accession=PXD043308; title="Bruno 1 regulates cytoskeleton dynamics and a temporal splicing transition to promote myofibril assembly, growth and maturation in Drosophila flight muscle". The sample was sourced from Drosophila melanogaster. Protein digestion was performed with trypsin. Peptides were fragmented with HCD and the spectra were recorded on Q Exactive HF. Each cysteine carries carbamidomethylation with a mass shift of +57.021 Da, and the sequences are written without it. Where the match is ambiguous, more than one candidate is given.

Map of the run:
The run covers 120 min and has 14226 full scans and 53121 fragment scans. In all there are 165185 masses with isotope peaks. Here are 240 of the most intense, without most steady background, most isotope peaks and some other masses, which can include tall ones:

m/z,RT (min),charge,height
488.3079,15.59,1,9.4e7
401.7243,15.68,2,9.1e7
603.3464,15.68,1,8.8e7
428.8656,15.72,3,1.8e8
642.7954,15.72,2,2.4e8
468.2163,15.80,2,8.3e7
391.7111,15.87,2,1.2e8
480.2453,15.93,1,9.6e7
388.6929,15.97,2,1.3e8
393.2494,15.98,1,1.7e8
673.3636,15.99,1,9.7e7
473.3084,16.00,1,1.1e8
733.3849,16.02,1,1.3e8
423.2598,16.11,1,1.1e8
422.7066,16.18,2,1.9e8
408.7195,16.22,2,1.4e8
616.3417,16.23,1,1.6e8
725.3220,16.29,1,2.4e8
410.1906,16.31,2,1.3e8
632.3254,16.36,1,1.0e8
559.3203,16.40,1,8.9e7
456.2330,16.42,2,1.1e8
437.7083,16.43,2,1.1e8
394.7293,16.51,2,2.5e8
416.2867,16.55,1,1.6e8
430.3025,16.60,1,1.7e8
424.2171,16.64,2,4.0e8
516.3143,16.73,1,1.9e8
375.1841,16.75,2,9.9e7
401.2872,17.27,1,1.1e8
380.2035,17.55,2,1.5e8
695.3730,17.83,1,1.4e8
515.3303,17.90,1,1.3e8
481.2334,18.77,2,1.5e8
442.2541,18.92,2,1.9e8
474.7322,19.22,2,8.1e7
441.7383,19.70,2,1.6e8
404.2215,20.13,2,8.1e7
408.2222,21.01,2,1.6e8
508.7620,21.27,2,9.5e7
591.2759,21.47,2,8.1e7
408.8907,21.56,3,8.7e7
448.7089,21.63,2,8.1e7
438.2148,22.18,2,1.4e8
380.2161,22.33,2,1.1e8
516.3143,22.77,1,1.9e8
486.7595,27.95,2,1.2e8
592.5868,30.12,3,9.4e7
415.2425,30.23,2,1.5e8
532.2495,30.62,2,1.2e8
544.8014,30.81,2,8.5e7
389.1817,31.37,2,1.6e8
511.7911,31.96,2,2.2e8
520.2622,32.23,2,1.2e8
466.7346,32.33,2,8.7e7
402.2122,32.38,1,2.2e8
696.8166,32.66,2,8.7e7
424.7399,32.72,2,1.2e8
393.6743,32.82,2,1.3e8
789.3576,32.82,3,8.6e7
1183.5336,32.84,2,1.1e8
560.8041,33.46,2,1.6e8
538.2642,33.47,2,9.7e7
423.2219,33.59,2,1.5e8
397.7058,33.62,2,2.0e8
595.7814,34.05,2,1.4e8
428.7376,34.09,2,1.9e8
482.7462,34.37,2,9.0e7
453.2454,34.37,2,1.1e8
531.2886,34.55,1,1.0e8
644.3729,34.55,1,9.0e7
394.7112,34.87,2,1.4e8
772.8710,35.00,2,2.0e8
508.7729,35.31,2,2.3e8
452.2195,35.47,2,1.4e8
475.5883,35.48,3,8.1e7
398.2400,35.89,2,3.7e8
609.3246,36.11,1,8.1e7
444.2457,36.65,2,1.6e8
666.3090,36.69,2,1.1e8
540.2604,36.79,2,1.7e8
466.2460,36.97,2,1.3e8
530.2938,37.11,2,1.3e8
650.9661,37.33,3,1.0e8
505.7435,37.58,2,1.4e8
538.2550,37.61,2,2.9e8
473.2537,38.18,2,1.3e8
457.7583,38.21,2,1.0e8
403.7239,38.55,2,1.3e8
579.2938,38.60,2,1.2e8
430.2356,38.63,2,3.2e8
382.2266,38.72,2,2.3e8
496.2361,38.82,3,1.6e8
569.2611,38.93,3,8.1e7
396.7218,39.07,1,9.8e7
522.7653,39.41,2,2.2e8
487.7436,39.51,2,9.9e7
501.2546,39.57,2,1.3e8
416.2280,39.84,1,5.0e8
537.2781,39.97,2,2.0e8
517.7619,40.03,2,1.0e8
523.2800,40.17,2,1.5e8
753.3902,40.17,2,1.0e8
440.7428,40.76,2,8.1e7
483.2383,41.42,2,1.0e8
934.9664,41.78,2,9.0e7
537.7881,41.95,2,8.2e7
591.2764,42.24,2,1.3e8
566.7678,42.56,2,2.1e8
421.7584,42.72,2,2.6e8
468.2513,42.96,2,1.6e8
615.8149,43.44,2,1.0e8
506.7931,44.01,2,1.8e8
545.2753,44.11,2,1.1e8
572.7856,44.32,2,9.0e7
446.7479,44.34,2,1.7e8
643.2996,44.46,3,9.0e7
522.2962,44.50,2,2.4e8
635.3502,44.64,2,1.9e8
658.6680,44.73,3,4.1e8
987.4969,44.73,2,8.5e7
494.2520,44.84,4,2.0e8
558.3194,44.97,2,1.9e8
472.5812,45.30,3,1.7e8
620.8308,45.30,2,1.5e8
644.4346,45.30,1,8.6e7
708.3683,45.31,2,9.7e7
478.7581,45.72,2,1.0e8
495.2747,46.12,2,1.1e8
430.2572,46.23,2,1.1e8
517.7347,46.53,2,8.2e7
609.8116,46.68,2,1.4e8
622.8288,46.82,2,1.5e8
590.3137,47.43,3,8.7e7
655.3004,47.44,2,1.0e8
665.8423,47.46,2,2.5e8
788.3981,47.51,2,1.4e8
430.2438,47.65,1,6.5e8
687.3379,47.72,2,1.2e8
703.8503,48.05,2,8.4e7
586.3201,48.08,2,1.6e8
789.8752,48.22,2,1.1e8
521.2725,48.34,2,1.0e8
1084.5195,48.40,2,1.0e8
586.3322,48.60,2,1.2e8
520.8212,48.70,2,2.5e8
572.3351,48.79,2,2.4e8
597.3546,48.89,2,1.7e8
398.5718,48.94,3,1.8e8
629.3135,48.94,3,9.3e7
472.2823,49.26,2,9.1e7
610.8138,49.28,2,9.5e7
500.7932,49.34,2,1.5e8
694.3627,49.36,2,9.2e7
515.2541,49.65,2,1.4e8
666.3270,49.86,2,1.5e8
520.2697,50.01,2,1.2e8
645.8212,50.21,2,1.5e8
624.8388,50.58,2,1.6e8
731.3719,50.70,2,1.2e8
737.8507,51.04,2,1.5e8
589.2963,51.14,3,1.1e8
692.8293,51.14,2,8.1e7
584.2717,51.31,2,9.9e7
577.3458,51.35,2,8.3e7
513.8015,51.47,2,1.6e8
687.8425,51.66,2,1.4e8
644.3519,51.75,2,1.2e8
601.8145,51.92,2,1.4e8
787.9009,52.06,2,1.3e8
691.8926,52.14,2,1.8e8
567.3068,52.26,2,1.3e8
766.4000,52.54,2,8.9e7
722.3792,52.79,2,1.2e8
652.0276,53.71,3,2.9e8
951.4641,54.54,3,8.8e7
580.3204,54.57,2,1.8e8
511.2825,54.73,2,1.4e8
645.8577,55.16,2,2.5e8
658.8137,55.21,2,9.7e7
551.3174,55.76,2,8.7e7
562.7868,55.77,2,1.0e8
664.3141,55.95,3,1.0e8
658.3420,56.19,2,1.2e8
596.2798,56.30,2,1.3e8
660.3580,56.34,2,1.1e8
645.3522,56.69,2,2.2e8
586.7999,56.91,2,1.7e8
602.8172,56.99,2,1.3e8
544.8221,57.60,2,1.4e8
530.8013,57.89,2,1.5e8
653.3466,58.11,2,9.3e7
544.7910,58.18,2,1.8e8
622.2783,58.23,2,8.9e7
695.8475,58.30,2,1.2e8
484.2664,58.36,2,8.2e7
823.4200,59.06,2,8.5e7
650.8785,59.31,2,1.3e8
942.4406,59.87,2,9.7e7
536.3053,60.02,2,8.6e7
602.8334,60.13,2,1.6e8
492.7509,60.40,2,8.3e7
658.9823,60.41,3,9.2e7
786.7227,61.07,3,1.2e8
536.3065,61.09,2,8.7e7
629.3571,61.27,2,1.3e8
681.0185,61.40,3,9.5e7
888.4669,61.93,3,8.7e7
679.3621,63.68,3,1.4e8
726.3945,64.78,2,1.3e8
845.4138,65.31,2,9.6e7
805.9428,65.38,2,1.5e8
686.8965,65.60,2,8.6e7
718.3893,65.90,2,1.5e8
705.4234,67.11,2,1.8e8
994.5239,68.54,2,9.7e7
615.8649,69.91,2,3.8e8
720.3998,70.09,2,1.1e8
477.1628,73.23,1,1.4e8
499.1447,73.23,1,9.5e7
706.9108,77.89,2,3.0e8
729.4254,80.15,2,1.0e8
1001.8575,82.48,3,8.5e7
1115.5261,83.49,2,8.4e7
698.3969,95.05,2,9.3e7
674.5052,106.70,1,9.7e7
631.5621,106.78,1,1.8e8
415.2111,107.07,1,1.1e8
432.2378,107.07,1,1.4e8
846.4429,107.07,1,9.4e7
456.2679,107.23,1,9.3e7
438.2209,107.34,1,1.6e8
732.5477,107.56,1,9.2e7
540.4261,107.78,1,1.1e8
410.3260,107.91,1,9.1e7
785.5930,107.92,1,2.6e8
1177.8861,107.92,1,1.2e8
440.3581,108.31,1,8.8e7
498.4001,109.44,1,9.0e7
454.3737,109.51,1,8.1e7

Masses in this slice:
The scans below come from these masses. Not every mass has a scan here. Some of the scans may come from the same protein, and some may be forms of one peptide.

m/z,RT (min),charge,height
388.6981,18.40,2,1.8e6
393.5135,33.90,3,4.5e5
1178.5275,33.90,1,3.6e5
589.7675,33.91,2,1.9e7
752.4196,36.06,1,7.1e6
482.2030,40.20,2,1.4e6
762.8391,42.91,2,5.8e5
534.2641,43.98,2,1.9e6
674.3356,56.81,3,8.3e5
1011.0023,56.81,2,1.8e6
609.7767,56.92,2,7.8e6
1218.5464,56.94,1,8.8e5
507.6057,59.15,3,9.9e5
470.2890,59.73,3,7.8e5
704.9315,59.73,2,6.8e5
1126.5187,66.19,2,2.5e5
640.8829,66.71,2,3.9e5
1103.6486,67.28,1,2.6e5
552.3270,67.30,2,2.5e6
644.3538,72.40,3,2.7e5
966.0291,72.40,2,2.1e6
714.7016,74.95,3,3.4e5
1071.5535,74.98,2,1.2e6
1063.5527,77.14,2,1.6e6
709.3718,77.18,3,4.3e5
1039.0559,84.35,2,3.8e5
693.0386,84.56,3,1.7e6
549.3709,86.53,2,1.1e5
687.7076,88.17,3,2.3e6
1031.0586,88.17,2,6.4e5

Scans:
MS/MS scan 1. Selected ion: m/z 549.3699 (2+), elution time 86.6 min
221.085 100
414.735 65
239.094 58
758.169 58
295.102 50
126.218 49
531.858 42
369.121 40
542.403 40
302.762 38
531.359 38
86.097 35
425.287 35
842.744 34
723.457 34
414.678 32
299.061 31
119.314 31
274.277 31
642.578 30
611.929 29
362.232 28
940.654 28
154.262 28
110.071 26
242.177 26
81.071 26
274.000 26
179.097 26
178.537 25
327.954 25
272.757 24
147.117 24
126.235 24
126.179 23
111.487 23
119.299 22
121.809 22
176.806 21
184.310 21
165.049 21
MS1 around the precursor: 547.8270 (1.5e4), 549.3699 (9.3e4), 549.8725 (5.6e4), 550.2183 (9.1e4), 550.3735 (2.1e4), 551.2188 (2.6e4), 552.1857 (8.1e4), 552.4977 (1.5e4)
Assignment: no reliable match

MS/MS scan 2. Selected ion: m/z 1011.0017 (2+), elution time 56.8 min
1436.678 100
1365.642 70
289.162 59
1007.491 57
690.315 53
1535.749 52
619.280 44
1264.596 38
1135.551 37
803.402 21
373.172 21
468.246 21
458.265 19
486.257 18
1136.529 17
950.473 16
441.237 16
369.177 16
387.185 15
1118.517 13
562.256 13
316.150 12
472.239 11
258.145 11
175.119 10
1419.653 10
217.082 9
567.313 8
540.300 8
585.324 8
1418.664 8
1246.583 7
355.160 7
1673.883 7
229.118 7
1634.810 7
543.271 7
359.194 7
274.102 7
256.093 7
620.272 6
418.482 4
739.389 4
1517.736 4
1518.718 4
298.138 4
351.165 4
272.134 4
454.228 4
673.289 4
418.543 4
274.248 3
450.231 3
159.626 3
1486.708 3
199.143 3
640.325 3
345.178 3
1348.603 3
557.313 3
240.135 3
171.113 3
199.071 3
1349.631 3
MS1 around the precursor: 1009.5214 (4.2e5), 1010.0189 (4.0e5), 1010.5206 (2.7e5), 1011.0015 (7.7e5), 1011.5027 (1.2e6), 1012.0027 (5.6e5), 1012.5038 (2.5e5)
Assignment: LGSEVVATEQGFIAGGTDNR
Reliability: 99%
Next best: nothing close
Identified fragments: 1436.68: y14, 1365.64: y13, 289.16: y2, 1007.49: y10, 690.32: y7, 1535.75: y15, 619.28: y6, 1264.60: y12, 1135.55: y11, 803.40: y8, 373.17: int(GSEV), 468.25: b5-H2O, 486.26: b5, 950.47: y9, 369.18: b4-H2O, 387.19: b4, 1118.52: y11-NH3, 562.26: y5, 316.15: int(SEV), 258.15: b3, 175.12: y1, 1419.65: y14-NH3, 217.08: int(SE), 567.31: b6-H2O, 585.32: b6, 1418.66: y14-H2O, 1246.58: y12-H2O, 229.12: int(EV), 1634.81: y16, 359.19: a4, 274.10: int(GSE), 256.09: int(GSE-H2O), 1517.74: y15-H2O, 1518.72: y15-NH3, 298.14: int(SEV-H2O), 272.13: y2-NH3, 673.29: y7-NH3, 199.14: int(VV), 1348.60: y13-NH3, 240.14: b3-H2O, 171.11: b2, 199.07: int(SE-H2O)

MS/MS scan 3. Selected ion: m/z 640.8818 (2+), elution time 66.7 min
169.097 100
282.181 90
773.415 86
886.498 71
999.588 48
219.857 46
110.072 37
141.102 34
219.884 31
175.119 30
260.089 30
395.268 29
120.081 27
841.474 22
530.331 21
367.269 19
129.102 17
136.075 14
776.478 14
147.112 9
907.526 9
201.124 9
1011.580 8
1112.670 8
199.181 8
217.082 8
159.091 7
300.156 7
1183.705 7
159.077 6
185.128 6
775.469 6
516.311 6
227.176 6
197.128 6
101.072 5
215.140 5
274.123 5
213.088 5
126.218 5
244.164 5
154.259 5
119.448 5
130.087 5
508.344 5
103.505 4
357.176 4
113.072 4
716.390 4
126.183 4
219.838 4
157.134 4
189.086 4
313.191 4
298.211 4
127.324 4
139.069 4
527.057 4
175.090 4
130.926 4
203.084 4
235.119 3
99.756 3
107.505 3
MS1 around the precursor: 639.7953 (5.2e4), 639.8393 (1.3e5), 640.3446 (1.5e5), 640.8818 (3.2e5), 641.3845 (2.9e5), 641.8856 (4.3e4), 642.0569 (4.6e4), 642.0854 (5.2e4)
Assignment: PAIIIGADLLER
Reliability: 99%
Next best: nothing close
Identified fragments: 169.10: b2, 282.18: b3, 773.42: y7, 886.50: y8, 999.59: y9, 141.10: a2, 175.12: y1, 395.27: b4, 530.33: y4, 367.27: a4, 1112.67: y10, 199.18: int(II-CO), 300.16: int(ADL), 1183.71: y11, 185.13: int(AI), 227.18: int(II), 508.34: b5, 357.18: int(IGAD), 716.39: y6, 157.13: int(AI-CO), 298.21: int(AII)

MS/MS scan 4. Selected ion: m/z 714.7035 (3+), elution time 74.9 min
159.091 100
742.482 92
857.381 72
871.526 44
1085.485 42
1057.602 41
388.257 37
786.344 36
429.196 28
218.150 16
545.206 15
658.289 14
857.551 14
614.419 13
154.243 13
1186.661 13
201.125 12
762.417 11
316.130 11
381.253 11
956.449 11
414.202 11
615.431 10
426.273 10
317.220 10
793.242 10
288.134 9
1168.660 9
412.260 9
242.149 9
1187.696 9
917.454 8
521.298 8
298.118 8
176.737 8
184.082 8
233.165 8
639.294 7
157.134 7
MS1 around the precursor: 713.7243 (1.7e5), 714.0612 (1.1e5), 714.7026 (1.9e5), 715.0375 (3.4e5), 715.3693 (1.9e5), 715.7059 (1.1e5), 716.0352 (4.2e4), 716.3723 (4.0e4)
Assignment: M[Oxidation]PNGELQAVEWEGALIAVAK
Reliability: 99%
Next best: nothing close
Identified fragments: 159.09: imm(W), 742.48: y8, 857.38: b8, 871.53: y9, 1085.49: b10, 1057.60: y10, 388.26: y4, 786.34: b7, 218.15: y2, 545.21: b5, 658.29: b6, 614.42: y6, 1186.66: y11, 201.13: y2-NH3, 316.13: int(EW), 956.45: b9, 317.22: y3, 288.13: int(EW-CO), 242.15: int(LQ), 298.12: int(EW-H2O)

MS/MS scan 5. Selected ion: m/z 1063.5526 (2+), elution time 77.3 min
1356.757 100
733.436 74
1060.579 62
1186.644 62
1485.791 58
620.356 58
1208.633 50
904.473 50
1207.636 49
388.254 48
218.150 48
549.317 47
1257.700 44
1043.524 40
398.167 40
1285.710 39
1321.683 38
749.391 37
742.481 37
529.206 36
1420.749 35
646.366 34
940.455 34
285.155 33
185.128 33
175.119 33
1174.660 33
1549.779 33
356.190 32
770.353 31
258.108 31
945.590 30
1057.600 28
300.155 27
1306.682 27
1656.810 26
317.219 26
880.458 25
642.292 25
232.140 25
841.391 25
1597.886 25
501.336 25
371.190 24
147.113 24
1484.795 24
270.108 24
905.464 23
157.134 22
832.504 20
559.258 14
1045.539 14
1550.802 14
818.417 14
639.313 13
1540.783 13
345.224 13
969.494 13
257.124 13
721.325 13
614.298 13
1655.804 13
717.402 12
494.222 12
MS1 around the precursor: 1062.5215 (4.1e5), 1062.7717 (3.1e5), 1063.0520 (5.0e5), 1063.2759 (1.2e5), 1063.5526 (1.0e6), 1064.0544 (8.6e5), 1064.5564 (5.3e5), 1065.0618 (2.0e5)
Compared with scan 4, this peptide measures about 16.00 Da lighter. Recurring here: that scan's y2, y3, y4, y8, y10 and y11. Shifted by that mass: that scan's b5 to 529.21, b6 to 642.29, b7 to 770.35, b8 to 841.39, b9 to 940.46.
Assignment: MPNGELQAVEWEGALIAVAK
Reliability: 99%
Next best: nothing close
Identified fragments: 1356.76: y13, 1186.64: y11, 388.25: y4, 218.15: y2, 398.17: int(PNGE), 1285.71: y12, 742.48: y8, 529.21: b5, 940.46: b9, 770.35: b7, 258.11: int(EGA), 1057.60: y10, 300.16: int(GEL), 317.22: y3, 642.29: b6, 841.39: b8, 1597.89: y15, 501.34: y5, 371.19: int(ELQ), 147.11: y1, 1484.80: y14, 639.31: int(PNGELQ), 614.30: a6

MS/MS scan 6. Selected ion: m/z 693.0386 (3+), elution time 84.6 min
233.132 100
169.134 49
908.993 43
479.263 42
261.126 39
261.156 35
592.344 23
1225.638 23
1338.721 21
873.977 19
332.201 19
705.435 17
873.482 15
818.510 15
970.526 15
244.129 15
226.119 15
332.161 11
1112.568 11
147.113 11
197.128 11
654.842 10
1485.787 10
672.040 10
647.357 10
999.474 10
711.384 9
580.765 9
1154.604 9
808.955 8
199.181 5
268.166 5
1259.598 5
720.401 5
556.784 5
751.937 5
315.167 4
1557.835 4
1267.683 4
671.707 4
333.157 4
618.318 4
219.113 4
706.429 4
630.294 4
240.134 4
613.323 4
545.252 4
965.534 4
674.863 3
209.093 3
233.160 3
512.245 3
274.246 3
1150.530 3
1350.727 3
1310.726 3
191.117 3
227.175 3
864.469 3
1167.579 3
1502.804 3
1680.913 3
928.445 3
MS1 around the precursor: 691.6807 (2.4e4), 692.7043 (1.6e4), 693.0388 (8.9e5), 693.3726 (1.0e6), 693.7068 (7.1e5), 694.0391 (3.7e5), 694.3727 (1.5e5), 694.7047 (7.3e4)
Assignment: M[Oxidation]LAEDELRDAVLLIFANK
Reliability: 99%
Next best: nothing close
Identified fragments: 233.13: a2, 908.99: b16 2+, 479.26: y4, 261.13: b2, 261.16: y2, 592.34: y5, 873.98: y15 2+ isotope, 705.44: y6, 873.48: y15 2+, 818.51: y7, 244.13: y2-NH3, 332.16: b3, 147.11: y1, 197.13: b2-CH4SO, 1485.79: b13, 580.77: b10 2+, 808.96: y14 2+, 199.18: int(LL-CO), 268.17: b3-CH4SO, 1259.60: b11, 315.17: y3-NH3, 671.71: precursor-CH4SO 3+, 333.16: int(FAN), 219.11: int(FA), 630.29: b11 2+, 240.13: y4 2+, 545.25: b9 2+, 965.53: y17 2+, 191.12: int(FA-CO), 227.18: int(LL), 864.47: b15-H2O 2+

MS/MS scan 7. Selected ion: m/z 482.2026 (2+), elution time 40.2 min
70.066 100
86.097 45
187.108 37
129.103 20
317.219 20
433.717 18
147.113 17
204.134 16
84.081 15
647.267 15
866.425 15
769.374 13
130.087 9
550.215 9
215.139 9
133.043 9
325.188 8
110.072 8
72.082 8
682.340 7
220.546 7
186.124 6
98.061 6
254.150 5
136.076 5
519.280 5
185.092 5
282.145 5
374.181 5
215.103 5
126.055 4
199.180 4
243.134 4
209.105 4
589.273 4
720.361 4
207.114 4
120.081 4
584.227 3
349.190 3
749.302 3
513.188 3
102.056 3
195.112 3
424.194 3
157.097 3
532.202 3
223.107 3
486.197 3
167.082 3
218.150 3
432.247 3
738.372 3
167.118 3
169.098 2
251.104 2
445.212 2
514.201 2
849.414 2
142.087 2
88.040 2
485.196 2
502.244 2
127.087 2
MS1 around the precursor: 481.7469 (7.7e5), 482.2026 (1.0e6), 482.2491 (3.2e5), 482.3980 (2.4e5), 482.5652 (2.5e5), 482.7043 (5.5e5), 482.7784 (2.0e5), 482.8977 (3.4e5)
Assignment: DVCSGAHAF
Reliability: 80%
Next best: nothing close
Identified fragments: 187.11: a2, 133.04: imm(C(cam)), 110.07: imm(H), 72.08: imm(V), 374.18: y3, 215.10: b2, 589.27: y6, 120.08: imm(F), 749.30: y7, 445.21: y4, 88.04: a1, 502.24: y5

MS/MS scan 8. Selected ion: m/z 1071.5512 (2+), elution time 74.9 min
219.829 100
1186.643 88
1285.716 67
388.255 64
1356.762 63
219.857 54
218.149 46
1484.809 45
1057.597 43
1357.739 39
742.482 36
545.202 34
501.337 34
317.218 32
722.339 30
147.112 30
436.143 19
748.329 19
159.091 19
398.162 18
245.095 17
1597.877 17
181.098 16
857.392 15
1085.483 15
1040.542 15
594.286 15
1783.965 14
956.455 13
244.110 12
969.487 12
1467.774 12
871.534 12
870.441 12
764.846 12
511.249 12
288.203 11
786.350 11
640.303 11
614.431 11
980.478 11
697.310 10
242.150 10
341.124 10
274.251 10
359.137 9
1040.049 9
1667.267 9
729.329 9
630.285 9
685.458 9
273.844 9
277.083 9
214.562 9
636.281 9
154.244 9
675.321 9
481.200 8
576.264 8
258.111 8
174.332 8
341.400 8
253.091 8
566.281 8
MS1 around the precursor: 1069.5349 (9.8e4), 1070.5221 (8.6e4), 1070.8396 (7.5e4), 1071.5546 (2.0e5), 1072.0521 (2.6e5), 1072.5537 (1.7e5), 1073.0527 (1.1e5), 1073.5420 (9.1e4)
The same neutral mass as scan 4, at another charge and at about the same time. The peaks in common include that scan's y2, y3, y4, y6, y8, y9, y10 and y11.
Assignment: M[Oxidation]PNGELQAVEWEGALIAVAK
Reliability: 99%
Next best: nothing close
Identified fragments: 1186.64: y11, 1285.72: y12, 388.26: y4, 1356.76: y13, 218.15: y2, 1484.81: y14, 1057.60: y10, 742.48: y8, 545.20: b5, 501.34: y5, 317.22: y3, 147.11: y1, 159.09: imm(W), 245.10: b2, 1597.88: y15, 181.10: b2-CH4SO, 857.39: b8, 1085.48: b10, 594.29: b6-CH4SO, 1783.97: y17, 956.46: b9, 1467.77: y14-NH3, 871.53: y9, 511.25: int(PNGEL), 786.35: b7, 614.43: y6, 242.15: int(LQ), 341.12: b3-H2O, 359.14: b3, 685.46: y7

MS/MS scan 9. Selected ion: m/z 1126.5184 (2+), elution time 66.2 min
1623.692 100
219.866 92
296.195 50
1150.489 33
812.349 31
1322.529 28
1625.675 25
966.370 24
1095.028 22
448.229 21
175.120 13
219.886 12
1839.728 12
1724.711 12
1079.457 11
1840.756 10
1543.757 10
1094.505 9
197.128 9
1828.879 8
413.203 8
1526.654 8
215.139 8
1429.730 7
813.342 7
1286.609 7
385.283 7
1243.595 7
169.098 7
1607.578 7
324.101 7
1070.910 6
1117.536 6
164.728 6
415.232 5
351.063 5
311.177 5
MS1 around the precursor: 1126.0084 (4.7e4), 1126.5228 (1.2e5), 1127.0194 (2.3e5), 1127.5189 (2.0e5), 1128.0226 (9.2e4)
Assignment: LTVVDTPGFGDAINCEDSWR
Reliability: 99%
Next best: nothing close
Identified fragments: 1623.69: y14, 296.20: b3-H2O, 1150.49: y9, 812.35: y14 2+, 1322.53: y11, 966.37: y7, 448.23: y3, 175.12: y1, 1839.73: y16, 1724.71: y15, 1079.46: y8, 197.13: b2-H2O, 413.20: int(VDTP), 1526.65: y13, 215.14: b2

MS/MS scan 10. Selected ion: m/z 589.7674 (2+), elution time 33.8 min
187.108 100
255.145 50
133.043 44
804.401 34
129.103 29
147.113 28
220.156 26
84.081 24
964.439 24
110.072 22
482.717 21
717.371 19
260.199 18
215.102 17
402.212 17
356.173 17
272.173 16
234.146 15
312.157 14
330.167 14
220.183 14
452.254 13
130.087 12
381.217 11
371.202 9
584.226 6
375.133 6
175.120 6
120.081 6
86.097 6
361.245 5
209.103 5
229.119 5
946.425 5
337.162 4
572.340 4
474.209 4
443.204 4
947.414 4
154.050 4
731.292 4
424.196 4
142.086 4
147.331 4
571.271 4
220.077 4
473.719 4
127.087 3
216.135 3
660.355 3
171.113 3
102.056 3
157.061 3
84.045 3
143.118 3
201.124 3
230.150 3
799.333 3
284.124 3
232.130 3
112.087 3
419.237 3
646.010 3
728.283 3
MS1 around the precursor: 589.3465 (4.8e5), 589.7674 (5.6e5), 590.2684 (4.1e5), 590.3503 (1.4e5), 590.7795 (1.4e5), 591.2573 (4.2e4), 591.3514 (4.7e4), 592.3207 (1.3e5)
Assignment: DVCSGAHAFSK
Reliability: 99%
Next best: nothing close
Identified fragments: 187.11: a2, 133.04: imm(C(cam)), 804.40: y8, 129.10: y1-H2O, 147.11: y1, 84.08: imm(K-NH3), 964.44: y9, 110.07: imm(H), 482.72: y9 2+, 717.37: y7, 215.10: b2, 356.17: int(HAF), 234.15: y2, 452.25: y4, 130.09: y1-NH3, 381.22: y3, 375.13: b3, 120.08: imm(F), 209.10: int(AH), 946.43: y9-H2O, 337.16: int(GAHA), 474.21: y9-NH3 2+, 443.20: int(HAFS), 947.41: y9-NH3, 473.72: y9-H2O 2+, 216.14: y2-H2O, 660.36: y6

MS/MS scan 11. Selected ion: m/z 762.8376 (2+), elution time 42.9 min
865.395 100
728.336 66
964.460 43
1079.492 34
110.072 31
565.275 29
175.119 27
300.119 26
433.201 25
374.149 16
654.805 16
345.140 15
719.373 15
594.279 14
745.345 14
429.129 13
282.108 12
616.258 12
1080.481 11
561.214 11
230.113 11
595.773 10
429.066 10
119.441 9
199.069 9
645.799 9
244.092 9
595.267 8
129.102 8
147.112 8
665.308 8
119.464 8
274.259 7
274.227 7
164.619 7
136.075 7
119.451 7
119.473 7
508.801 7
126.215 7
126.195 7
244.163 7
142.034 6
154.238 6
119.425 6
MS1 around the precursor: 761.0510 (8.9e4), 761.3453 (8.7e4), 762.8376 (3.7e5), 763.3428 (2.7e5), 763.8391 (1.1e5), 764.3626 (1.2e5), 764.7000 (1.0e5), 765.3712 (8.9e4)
Assignment: DTTQDVHYENFR
Reliability: 99%
Next best: nothing close
Identified fragments: 865.40: y6, 728.34: y5, 964.46: y7, 1079.49: y8, 110.07: imm(H), 565.28: y4, 175.12: y1, 300.12: b3-H2O, 433.20: y6 2+, 654.81: y10 2+, 345.14: int(TQD), 561.21: b5, 230.11: int(TQ), 595.77: y9-H2O 2+ isotope, 199.07: b2-H2O, 645.80: y10-H2O 2+, 244.09: int(QD), 595.27: y9-H2O 2+, 136.08: imm(Y)

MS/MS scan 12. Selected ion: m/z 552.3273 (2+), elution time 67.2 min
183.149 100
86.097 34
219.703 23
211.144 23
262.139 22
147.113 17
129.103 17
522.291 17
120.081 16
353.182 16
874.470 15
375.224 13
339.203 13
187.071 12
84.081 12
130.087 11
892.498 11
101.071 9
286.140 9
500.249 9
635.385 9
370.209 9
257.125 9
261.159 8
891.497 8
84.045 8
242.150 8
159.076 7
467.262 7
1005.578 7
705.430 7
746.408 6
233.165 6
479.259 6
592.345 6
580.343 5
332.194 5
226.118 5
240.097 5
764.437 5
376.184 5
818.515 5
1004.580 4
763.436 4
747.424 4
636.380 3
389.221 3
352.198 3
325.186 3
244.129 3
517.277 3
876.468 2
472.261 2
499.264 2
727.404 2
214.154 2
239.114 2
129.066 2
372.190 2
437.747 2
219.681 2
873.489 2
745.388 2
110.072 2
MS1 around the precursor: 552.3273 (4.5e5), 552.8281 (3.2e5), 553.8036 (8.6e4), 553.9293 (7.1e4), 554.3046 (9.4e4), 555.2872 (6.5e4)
Relative to scan 6, this peptide measures about 973.45 Da lighter. The peaks in common include that scan's y1, y2, y4, y5, y6 and y7. Moved by the same mass: scan 6's b11 to 286.14 (b3 here).
Assignment: DAVLLIFANK
Reliability: 99%
Next best: nothing close
Identified fragments: 86.10: imm(L/I), 147.11: y1, 129.10: y1-H2O, 120.08: imm(F), 187.07: b2, 84.08: imm(K-NH3), 130.09: y1-NH3, 286.14: b3, 261.16: y2, 159.08: a2, 705.43: y6, 479.26: y4, 592.35: y5, 332.19: y3, 818.52: y7, 244.13: y2-NH3

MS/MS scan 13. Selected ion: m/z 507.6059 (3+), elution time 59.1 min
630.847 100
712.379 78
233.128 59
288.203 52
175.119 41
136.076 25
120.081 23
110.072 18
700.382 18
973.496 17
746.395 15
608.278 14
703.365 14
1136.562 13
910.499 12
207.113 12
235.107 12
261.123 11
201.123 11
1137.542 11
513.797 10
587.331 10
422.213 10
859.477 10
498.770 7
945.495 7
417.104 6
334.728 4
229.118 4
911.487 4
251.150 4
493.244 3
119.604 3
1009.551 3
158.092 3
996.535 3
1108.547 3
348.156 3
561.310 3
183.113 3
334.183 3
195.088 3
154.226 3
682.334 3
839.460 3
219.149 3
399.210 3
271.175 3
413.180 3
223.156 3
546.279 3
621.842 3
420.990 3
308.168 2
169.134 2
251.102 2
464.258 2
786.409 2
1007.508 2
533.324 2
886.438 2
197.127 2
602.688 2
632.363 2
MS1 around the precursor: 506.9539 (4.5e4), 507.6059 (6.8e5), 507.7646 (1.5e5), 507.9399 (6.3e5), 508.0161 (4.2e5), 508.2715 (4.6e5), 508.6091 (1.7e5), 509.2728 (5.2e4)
Assignment: PYSFVARPWEIR
Reliability: 99%
Next best: nothing close
Identified fragments: 630.85: y10 2+, 712.38: y11 2+, 233.13: a2, 288.20: y2, 175.12: y1, 136.08: imm(Y), 120.08: imm(F), 700.38: y5, 910.50: y7-NH3, 207.11: int(SF-CO), 235.11: int(SF), 261.12: b2, 513.80: y8 2+, 587.33: y9 2+, 1009.55: y8-NH3, 158.09: y1-NH3, 348.16: b3, 839.46: y6-NH3, 271.18: y2-NH3, 413.18: int(PWE), 621.84: y10-H2O 2+, 251.10: int(YS), 464.26: y7 2+

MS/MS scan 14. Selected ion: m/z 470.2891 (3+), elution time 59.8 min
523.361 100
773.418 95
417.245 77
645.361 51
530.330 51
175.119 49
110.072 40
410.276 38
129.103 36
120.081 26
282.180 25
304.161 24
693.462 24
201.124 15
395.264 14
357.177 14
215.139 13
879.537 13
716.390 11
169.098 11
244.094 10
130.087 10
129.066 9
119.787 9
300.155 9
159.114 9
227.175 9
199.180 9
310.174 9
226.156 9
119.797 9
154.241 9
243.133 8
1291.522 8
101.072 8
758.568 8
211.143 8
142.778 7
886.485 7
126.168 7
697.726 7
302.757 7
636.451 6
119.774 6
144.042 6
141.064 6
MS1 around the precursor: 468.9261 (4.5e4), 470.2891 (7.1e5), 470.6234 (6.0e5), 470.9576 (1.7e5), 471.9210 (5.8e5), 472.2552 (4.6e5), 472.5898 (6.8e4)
Relative to scan 3, this peptide measures about 128.10 Da heavier. Shared peaks include that scan's y1, y4, y6, y7 and y8. Shifted by that mass: that scan's b3 to 410.28 (b4 here), b4 to 523.36 (b5 here), b5 to 636.45 (b6 here).
Assignment: KPAIIIGADLLER
Reliability: 99%
Next best: nothing close
Identified fragments: 523.36: b5, 773.42: y7, 417.25: y3, 645.36: y5, 530.33: y4, 175.12: y1, 410.28: b4, 282.18: int(PAI), 304.16: y2, 693.46: b7, 395.26: int(PAII), 357.18: int(IGAD), 215.14: int(LE-CO), 879.54: b9, 716.39: y6, 169.10: int(PA), 244.09: int(GAD), 129.07: int(GA), 300.16: int(ADL), 227.18: int(II), 199.18: int(II-CO), 226.16: b2, 243.13: int(LE), 101.07: int(GA-CO), 886.49: y8, 636.45: b6

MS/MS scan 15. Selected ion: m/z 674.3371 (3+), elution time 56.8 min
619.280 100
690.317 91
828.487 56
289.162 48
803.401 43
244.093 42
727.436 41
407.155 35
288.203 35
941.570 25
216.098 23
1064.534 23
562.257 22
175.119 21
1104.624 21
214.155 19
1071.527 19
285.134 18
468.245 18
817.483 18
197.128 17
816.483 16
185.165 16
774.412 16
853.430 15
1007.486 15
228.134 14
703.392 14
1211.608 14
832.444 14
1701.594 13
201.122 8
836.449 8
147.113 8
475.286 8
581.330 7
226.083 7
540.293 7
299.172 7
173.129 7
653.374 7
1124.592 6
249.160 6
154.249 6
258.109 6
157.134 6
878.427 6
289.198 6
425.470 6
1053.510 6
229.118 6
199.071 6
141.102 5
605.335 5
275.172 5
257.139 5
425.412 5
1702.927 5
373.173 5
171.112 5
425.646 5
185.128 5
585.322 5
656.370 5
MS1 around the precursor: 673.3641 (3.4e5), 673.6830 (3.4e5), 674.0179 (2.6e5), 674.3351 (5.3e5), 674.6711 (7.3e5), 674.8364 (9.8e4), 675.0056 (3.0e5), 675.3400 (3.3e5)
Same neutral mass as scan 2, in a different charge state and at about the same time. Recurring here: scan 2's b6, y1, y2, y5, y6, y7, y8 and y10.
Assignment: LGSEVVATEQGFIAGGTDNR
Reliability: 99%
Next best: nothing close
Identified fragments: 619.28: y6, 690.32: y7, 289.16: y2, 803.40: y8, 216.10: int(GGT), 562.26: y5, 175.12: y1, 1071.53: b11, 468.25: b5-H2O, 1007.49: y10, 299.17: int(IAGG), 373.17: int(GSEV), 171.11: b2, 585.32: b6

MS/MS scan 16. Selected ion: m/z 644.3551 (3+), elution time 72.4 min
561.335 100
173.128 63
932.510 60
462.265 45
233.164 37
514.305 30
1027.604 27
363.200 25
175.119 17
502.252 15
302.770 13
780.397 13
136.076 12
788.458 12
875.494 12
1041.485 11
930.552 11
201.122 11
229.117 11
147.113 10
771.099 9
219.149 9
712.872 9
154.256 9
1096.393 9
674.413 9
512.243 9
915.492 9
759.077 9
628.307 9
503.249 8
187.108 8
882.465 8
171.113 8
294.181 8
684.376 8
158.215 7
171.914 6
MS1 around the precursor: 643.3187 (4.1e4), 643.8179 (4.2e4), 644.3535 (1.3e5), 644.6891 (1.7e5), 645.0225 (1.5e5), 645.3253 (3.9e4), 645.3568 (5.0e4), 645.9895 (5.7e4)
Assignment: VSSIDVLDAVGSNIVVSTR
Reliability: 99%
Next best: nothing close
Identified fragments: 561.34: y5, 173.13: int(SI-CO), 932.51: y9, 462.27: y4, 363.20: y3, 175.12: y1, 502.25: b5, 788.46: y7, 875.49: y8, 201.12: int(SI), 229.12: int(ID), 674.41: y6, 915.49: y9-NH3, 187.11: b2, 882.47: b9-H2O, 171.11: int(AV)

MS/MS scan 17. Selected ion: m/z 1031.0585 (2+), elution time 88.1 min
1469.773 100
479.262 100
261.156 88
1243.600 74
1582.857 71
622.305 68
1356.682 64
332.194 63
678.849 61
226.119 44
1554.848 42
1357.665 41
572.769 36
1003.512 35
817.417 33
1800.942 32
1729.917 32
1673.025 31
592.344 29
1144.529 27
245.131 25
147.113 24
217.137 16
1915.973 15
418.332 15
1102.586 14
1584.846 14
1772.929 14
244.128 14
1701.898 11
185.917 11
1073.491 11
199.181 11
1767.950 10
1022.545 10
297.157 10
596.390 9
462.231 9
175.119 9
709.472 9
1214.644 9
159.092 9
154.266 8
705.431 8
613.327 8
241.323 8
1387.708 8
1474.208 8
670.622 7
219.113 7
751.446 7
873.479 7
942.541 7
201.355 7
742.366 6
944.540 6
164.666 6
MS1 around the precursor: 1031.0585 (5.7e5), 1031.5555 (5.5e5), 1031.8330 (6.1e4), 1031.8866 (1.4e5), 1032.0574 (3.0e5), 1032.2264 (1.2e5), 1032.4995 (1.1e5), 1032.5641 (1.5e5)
Compared with scan 6, the neutral mass is about 15.99 Da lighter. Shared peaks include that scan's y1, y2, y4, y5, y6 and y15 2+. Moved by the same mass, divided by the ion's charge: that scan's b2 to 245.13, b10 2+ to 572.77, b11 to 1243.60, b11 2+ to 622.31, b13 to 1469.77.
Assignment: MLAEDELRDAVLLIFANK
Reliability: 99%
Next best: nothing close
Identified fragments: 1469.77: b13, 479.26: y4, 261.16: y2, 1243.60: b11, 1582.86: b14, 622.31: b11 2+, 1356.68: b12, 332.19: y3, 678.85: b12 2+, 1554.85: a14, 572.77: b10 2+, 1800.94: b16, 1729.92: b15, 592.34: y5, 1144.53: b10, 245.13: b2, 147.11: y1, 217.14: a2, 244.13: y2-NH3, 1073.49: b9, 1022.55: precursor-NH3 2+, 462.23: y4-NH3, 705.43: y6, 219.11: int(FA), 751.45: y13 2+, 873.48: y15 2+

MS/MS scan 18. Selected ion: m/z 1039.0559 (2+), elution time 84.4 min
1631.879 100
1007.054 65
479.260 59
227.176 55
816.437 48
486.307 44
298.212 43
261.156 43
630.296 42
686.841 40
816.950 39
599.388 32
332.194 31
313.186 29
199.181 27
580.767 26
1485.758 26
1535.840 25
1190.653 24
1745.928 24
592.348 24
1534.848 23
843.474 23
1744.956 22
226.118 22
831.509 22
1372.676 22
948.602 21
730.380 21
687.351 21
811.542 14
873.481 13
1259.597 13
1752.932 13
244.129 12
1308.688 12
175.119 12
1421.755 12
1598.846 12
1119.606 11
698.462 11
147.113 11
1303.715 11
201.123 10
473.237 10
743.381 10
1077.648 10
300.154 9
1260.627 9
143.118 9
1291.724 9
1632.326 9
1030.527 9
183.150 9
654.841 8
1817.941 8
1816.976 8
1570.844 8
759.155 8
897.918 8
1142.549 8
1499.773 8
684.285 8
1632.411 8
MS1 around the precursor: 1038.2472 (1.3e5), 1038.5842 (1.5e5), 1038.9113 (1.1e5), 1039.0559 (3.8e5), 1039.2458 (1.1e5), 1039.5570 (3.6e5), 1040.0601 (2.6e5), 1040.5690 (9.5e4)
Same neutral mass as scan 6, in a different charge state and at about the same time. Shared peaks include that scan's b11, b11 2+, b13, y1, y2, y4, y5 and y15 2+.
Assignment: M[Oxidation]LAEDELRDAVLLIFANK
Reliability: 99%
Next best: nothing close
Identified fragments: 1007.05: precursor-CH4SO 2+, 479.26: y4, 486.31: y9-NH3 2+, 261.16: y2, 630.30: b11 2+, 686.84: b12 2+, 332.19: y3, 580.77: b10 2+, 1485.76: b13, 1535.84: b14-CH4SO isotope, 1745.93: b15, 592.35: y5, 1534.85: b14-CH4SO, 1372.68: b12, 873.48: y15 2+, 1259.60: b11, 244.13: y2-NH3, 1308.69: b12-CH4SO, 1598.85: b14, 147.11: y1, 743.38: b13 2+, 1030.53: precursor-NH3 2+, 1816.98: b16, 1570.84: a14

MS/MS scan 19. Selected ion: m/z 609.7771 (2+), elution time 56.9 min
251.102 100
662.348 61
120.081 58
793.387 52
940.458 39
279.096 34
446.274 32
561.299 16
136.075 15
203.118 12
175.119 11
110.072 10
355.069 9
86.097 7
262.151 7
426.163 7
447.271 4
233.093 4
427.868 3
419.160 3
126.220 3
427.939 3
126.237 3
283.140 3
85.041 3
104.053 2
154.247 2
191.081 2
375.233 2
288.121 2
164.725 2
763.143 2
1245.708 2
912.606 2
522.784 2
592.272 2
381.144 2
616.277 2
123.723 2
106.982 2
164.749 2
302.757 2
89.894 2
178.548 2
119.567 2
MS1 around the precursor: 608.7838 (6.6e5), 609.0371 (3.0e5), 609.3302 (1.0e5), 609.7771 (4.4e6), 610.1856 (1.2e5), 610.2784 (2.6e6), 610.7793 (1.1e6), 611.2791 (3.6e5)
Assignment: DYFMTDAISR
Reliability: 99%
Next best: nothing close
Identified fragments: 251.10: a2, 662.35: y6, 120.08: imm(F), 793.39: y7, 940.46: y8, 279.10: b2, 446.27: y4, 561.30: y5, 136.08: imm(Y), 175.12: y1, 86.10: imm(L/I), 262.15: y2, 426.16: b3, 419.16: int(MTDA), 104.05: imm(M), 375.23: y3, 288.12: int(TDA)

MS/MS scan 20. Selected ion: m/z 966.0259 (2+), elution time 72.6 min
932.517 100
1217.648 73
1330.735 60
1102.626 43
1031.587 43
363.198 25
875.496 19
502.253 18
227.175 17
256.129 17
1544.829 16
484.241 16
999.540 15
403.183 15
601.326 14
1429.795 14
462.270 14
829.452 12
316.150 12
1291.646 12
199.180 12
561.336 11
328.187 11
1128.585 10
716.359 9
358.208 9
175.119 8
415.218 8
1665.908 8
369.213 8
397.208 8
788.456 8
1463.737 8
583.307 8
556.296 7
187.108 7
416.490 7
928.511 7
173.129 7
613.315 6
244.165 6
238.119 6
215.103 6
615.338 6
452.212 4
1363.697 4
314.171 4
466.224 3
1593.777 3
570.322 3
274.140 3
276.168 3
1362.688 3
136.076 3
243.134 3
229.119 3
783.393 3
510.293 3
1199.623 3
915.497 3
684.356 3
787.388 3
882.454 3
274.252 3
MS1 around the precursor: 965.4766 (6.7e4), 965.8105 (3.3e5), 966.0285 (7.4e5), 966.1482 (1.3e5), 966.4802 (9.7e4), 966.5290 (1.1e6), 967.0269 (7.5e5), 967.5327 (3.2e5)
Same neutral mass as scan 16, at another charge and at about the same time. Recurring here: that scan's b5, y1, y3, y4, y5, y7, y8 and y9.
Assignment: VSSIDVLDAVGSNIVVSTR
Reliability: 99%
Next best: nothing close
Identified fragments: 932.52: y9, 1217.65: y12, 1330.74: y13, 1102.63: y11, 1031.59: y10, 363.20: y3, 875.50: y8, 502.25: b5, 256.13: b3-H2O, 1544.83: y15, 484.24: b5-H2O, 999.54: b10, 403.18: int(SSID), 601.33: b6, 1429.80: y14, 462.27: y4, 829.45: y16 2+, 316.15: int(SID), 561.34: y5, 328.19: int(IDV), 175.12: y1, 415.22: int(SIDV), 369.21: b4-H2O, 788.46: y7, 583.31: b6-H2O, 187.11: b2, 215.10: int(DV), 274.14: b3, 276.17: y2, 229.12: int(ID), 1199.62: y12-H2O, 915.50: y9-NH3, 882.45: b9-H2O

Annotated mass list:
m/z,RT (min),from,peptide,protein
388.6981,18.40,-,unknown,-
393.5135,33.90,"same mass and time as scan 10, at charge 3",DVCSGAHAFSK,ND-75
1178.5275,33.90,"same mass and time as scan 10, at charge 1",DVCSGAHAFSK,ND-75
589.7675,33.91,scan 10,DVCSGAHAFSK,ND-75
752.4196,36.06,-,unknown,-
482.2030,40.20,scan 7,DVCSGAHAF (uncertain),"ND-75, if the peptide is right"
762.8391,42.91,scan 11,DTTQDVHYENFR,Septin4
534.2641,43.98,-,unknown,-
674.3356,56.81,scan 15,LGSEVVATEQGFIAGGTDNR,ND-75
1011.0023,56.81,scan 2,LGSEVVATEQGFIAGGTDNR,ND-75
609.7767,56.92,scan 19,DYFMTDAISR,ND-75
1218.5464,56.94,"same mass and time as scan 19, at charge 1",DYFMTDAISR,ND-75
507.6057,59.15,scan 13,PYSFVARPWEIR,ND-75
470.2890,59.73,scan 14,KPAIIIGADLLER,ND-75
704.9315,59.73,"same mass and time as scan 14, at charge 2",KPAIIIGADLLER,ND-75
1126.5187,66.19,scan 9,LTVVDTPGFGDAINCEDSWR,Septin4
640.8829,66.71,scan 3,PAIIIGADLLER,ND-75
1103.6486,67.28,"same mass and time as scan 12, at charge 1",DAVLLIFANK,Arf1
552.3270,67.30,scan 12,DAVLLIFANK,Arf1
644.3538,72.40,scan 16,VSSIDVLDAVGSNIVVSTR,ND-75
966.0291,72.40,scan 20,VSSIDVLDAVGSNIVVSTR,ND-75
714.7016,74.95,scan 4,M[Oxidation]PNGELQAVEWEGALIAVAK,ND-75
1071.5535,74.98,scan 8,M[Oxidation]PNGELQAVEWEGALIAVAK,ND-75
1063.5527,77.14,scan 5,MPNGELQAVEWEGALIAVAK,ND-75
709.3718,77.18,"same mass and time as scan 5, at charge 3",MPNGELQAVEWEGALIAVAK,ND-75
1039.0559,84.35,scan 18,M[Oxidation]LAEDELRDAVLLIFANK,Arf1
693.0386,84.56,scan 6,M[Oxidation]LAEDELRDAVLLIFANK,Arf1
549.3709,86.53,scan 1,unknown,-
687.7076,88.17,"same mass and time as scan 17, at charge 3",MLAEDELRDAVLLIFANK,Arf1
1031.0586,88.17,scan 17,MLAEDELRDAVLLIFANK,Arf1

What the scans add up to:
- Scans 2, 3, 4, 5, 8, 10, 13, 14, 15, 16, 19 and 20: 8 peptides of NADH-ubiquinone oxidoreductase 75 kDa subunit, mitochondrial (ND-75, Q94511). These scans cover residues 249-260, 262-280, 323-342, 374-393, 465-475, 482-494 and 695-704 of its 731 residues. Scan 7 may belong here too.
- Scans 6, 12, 17 and 18: 2 peptides of ADP-ribosylation factor 1 (Arf1, P61209). These scans cover residues 110-127 of its 182 residues.
- Scans 9 and 11: 2 peptides of Septin (Septin4, Q960I4). These scans cover residues 145-164 and 338-349 of its 427 residues.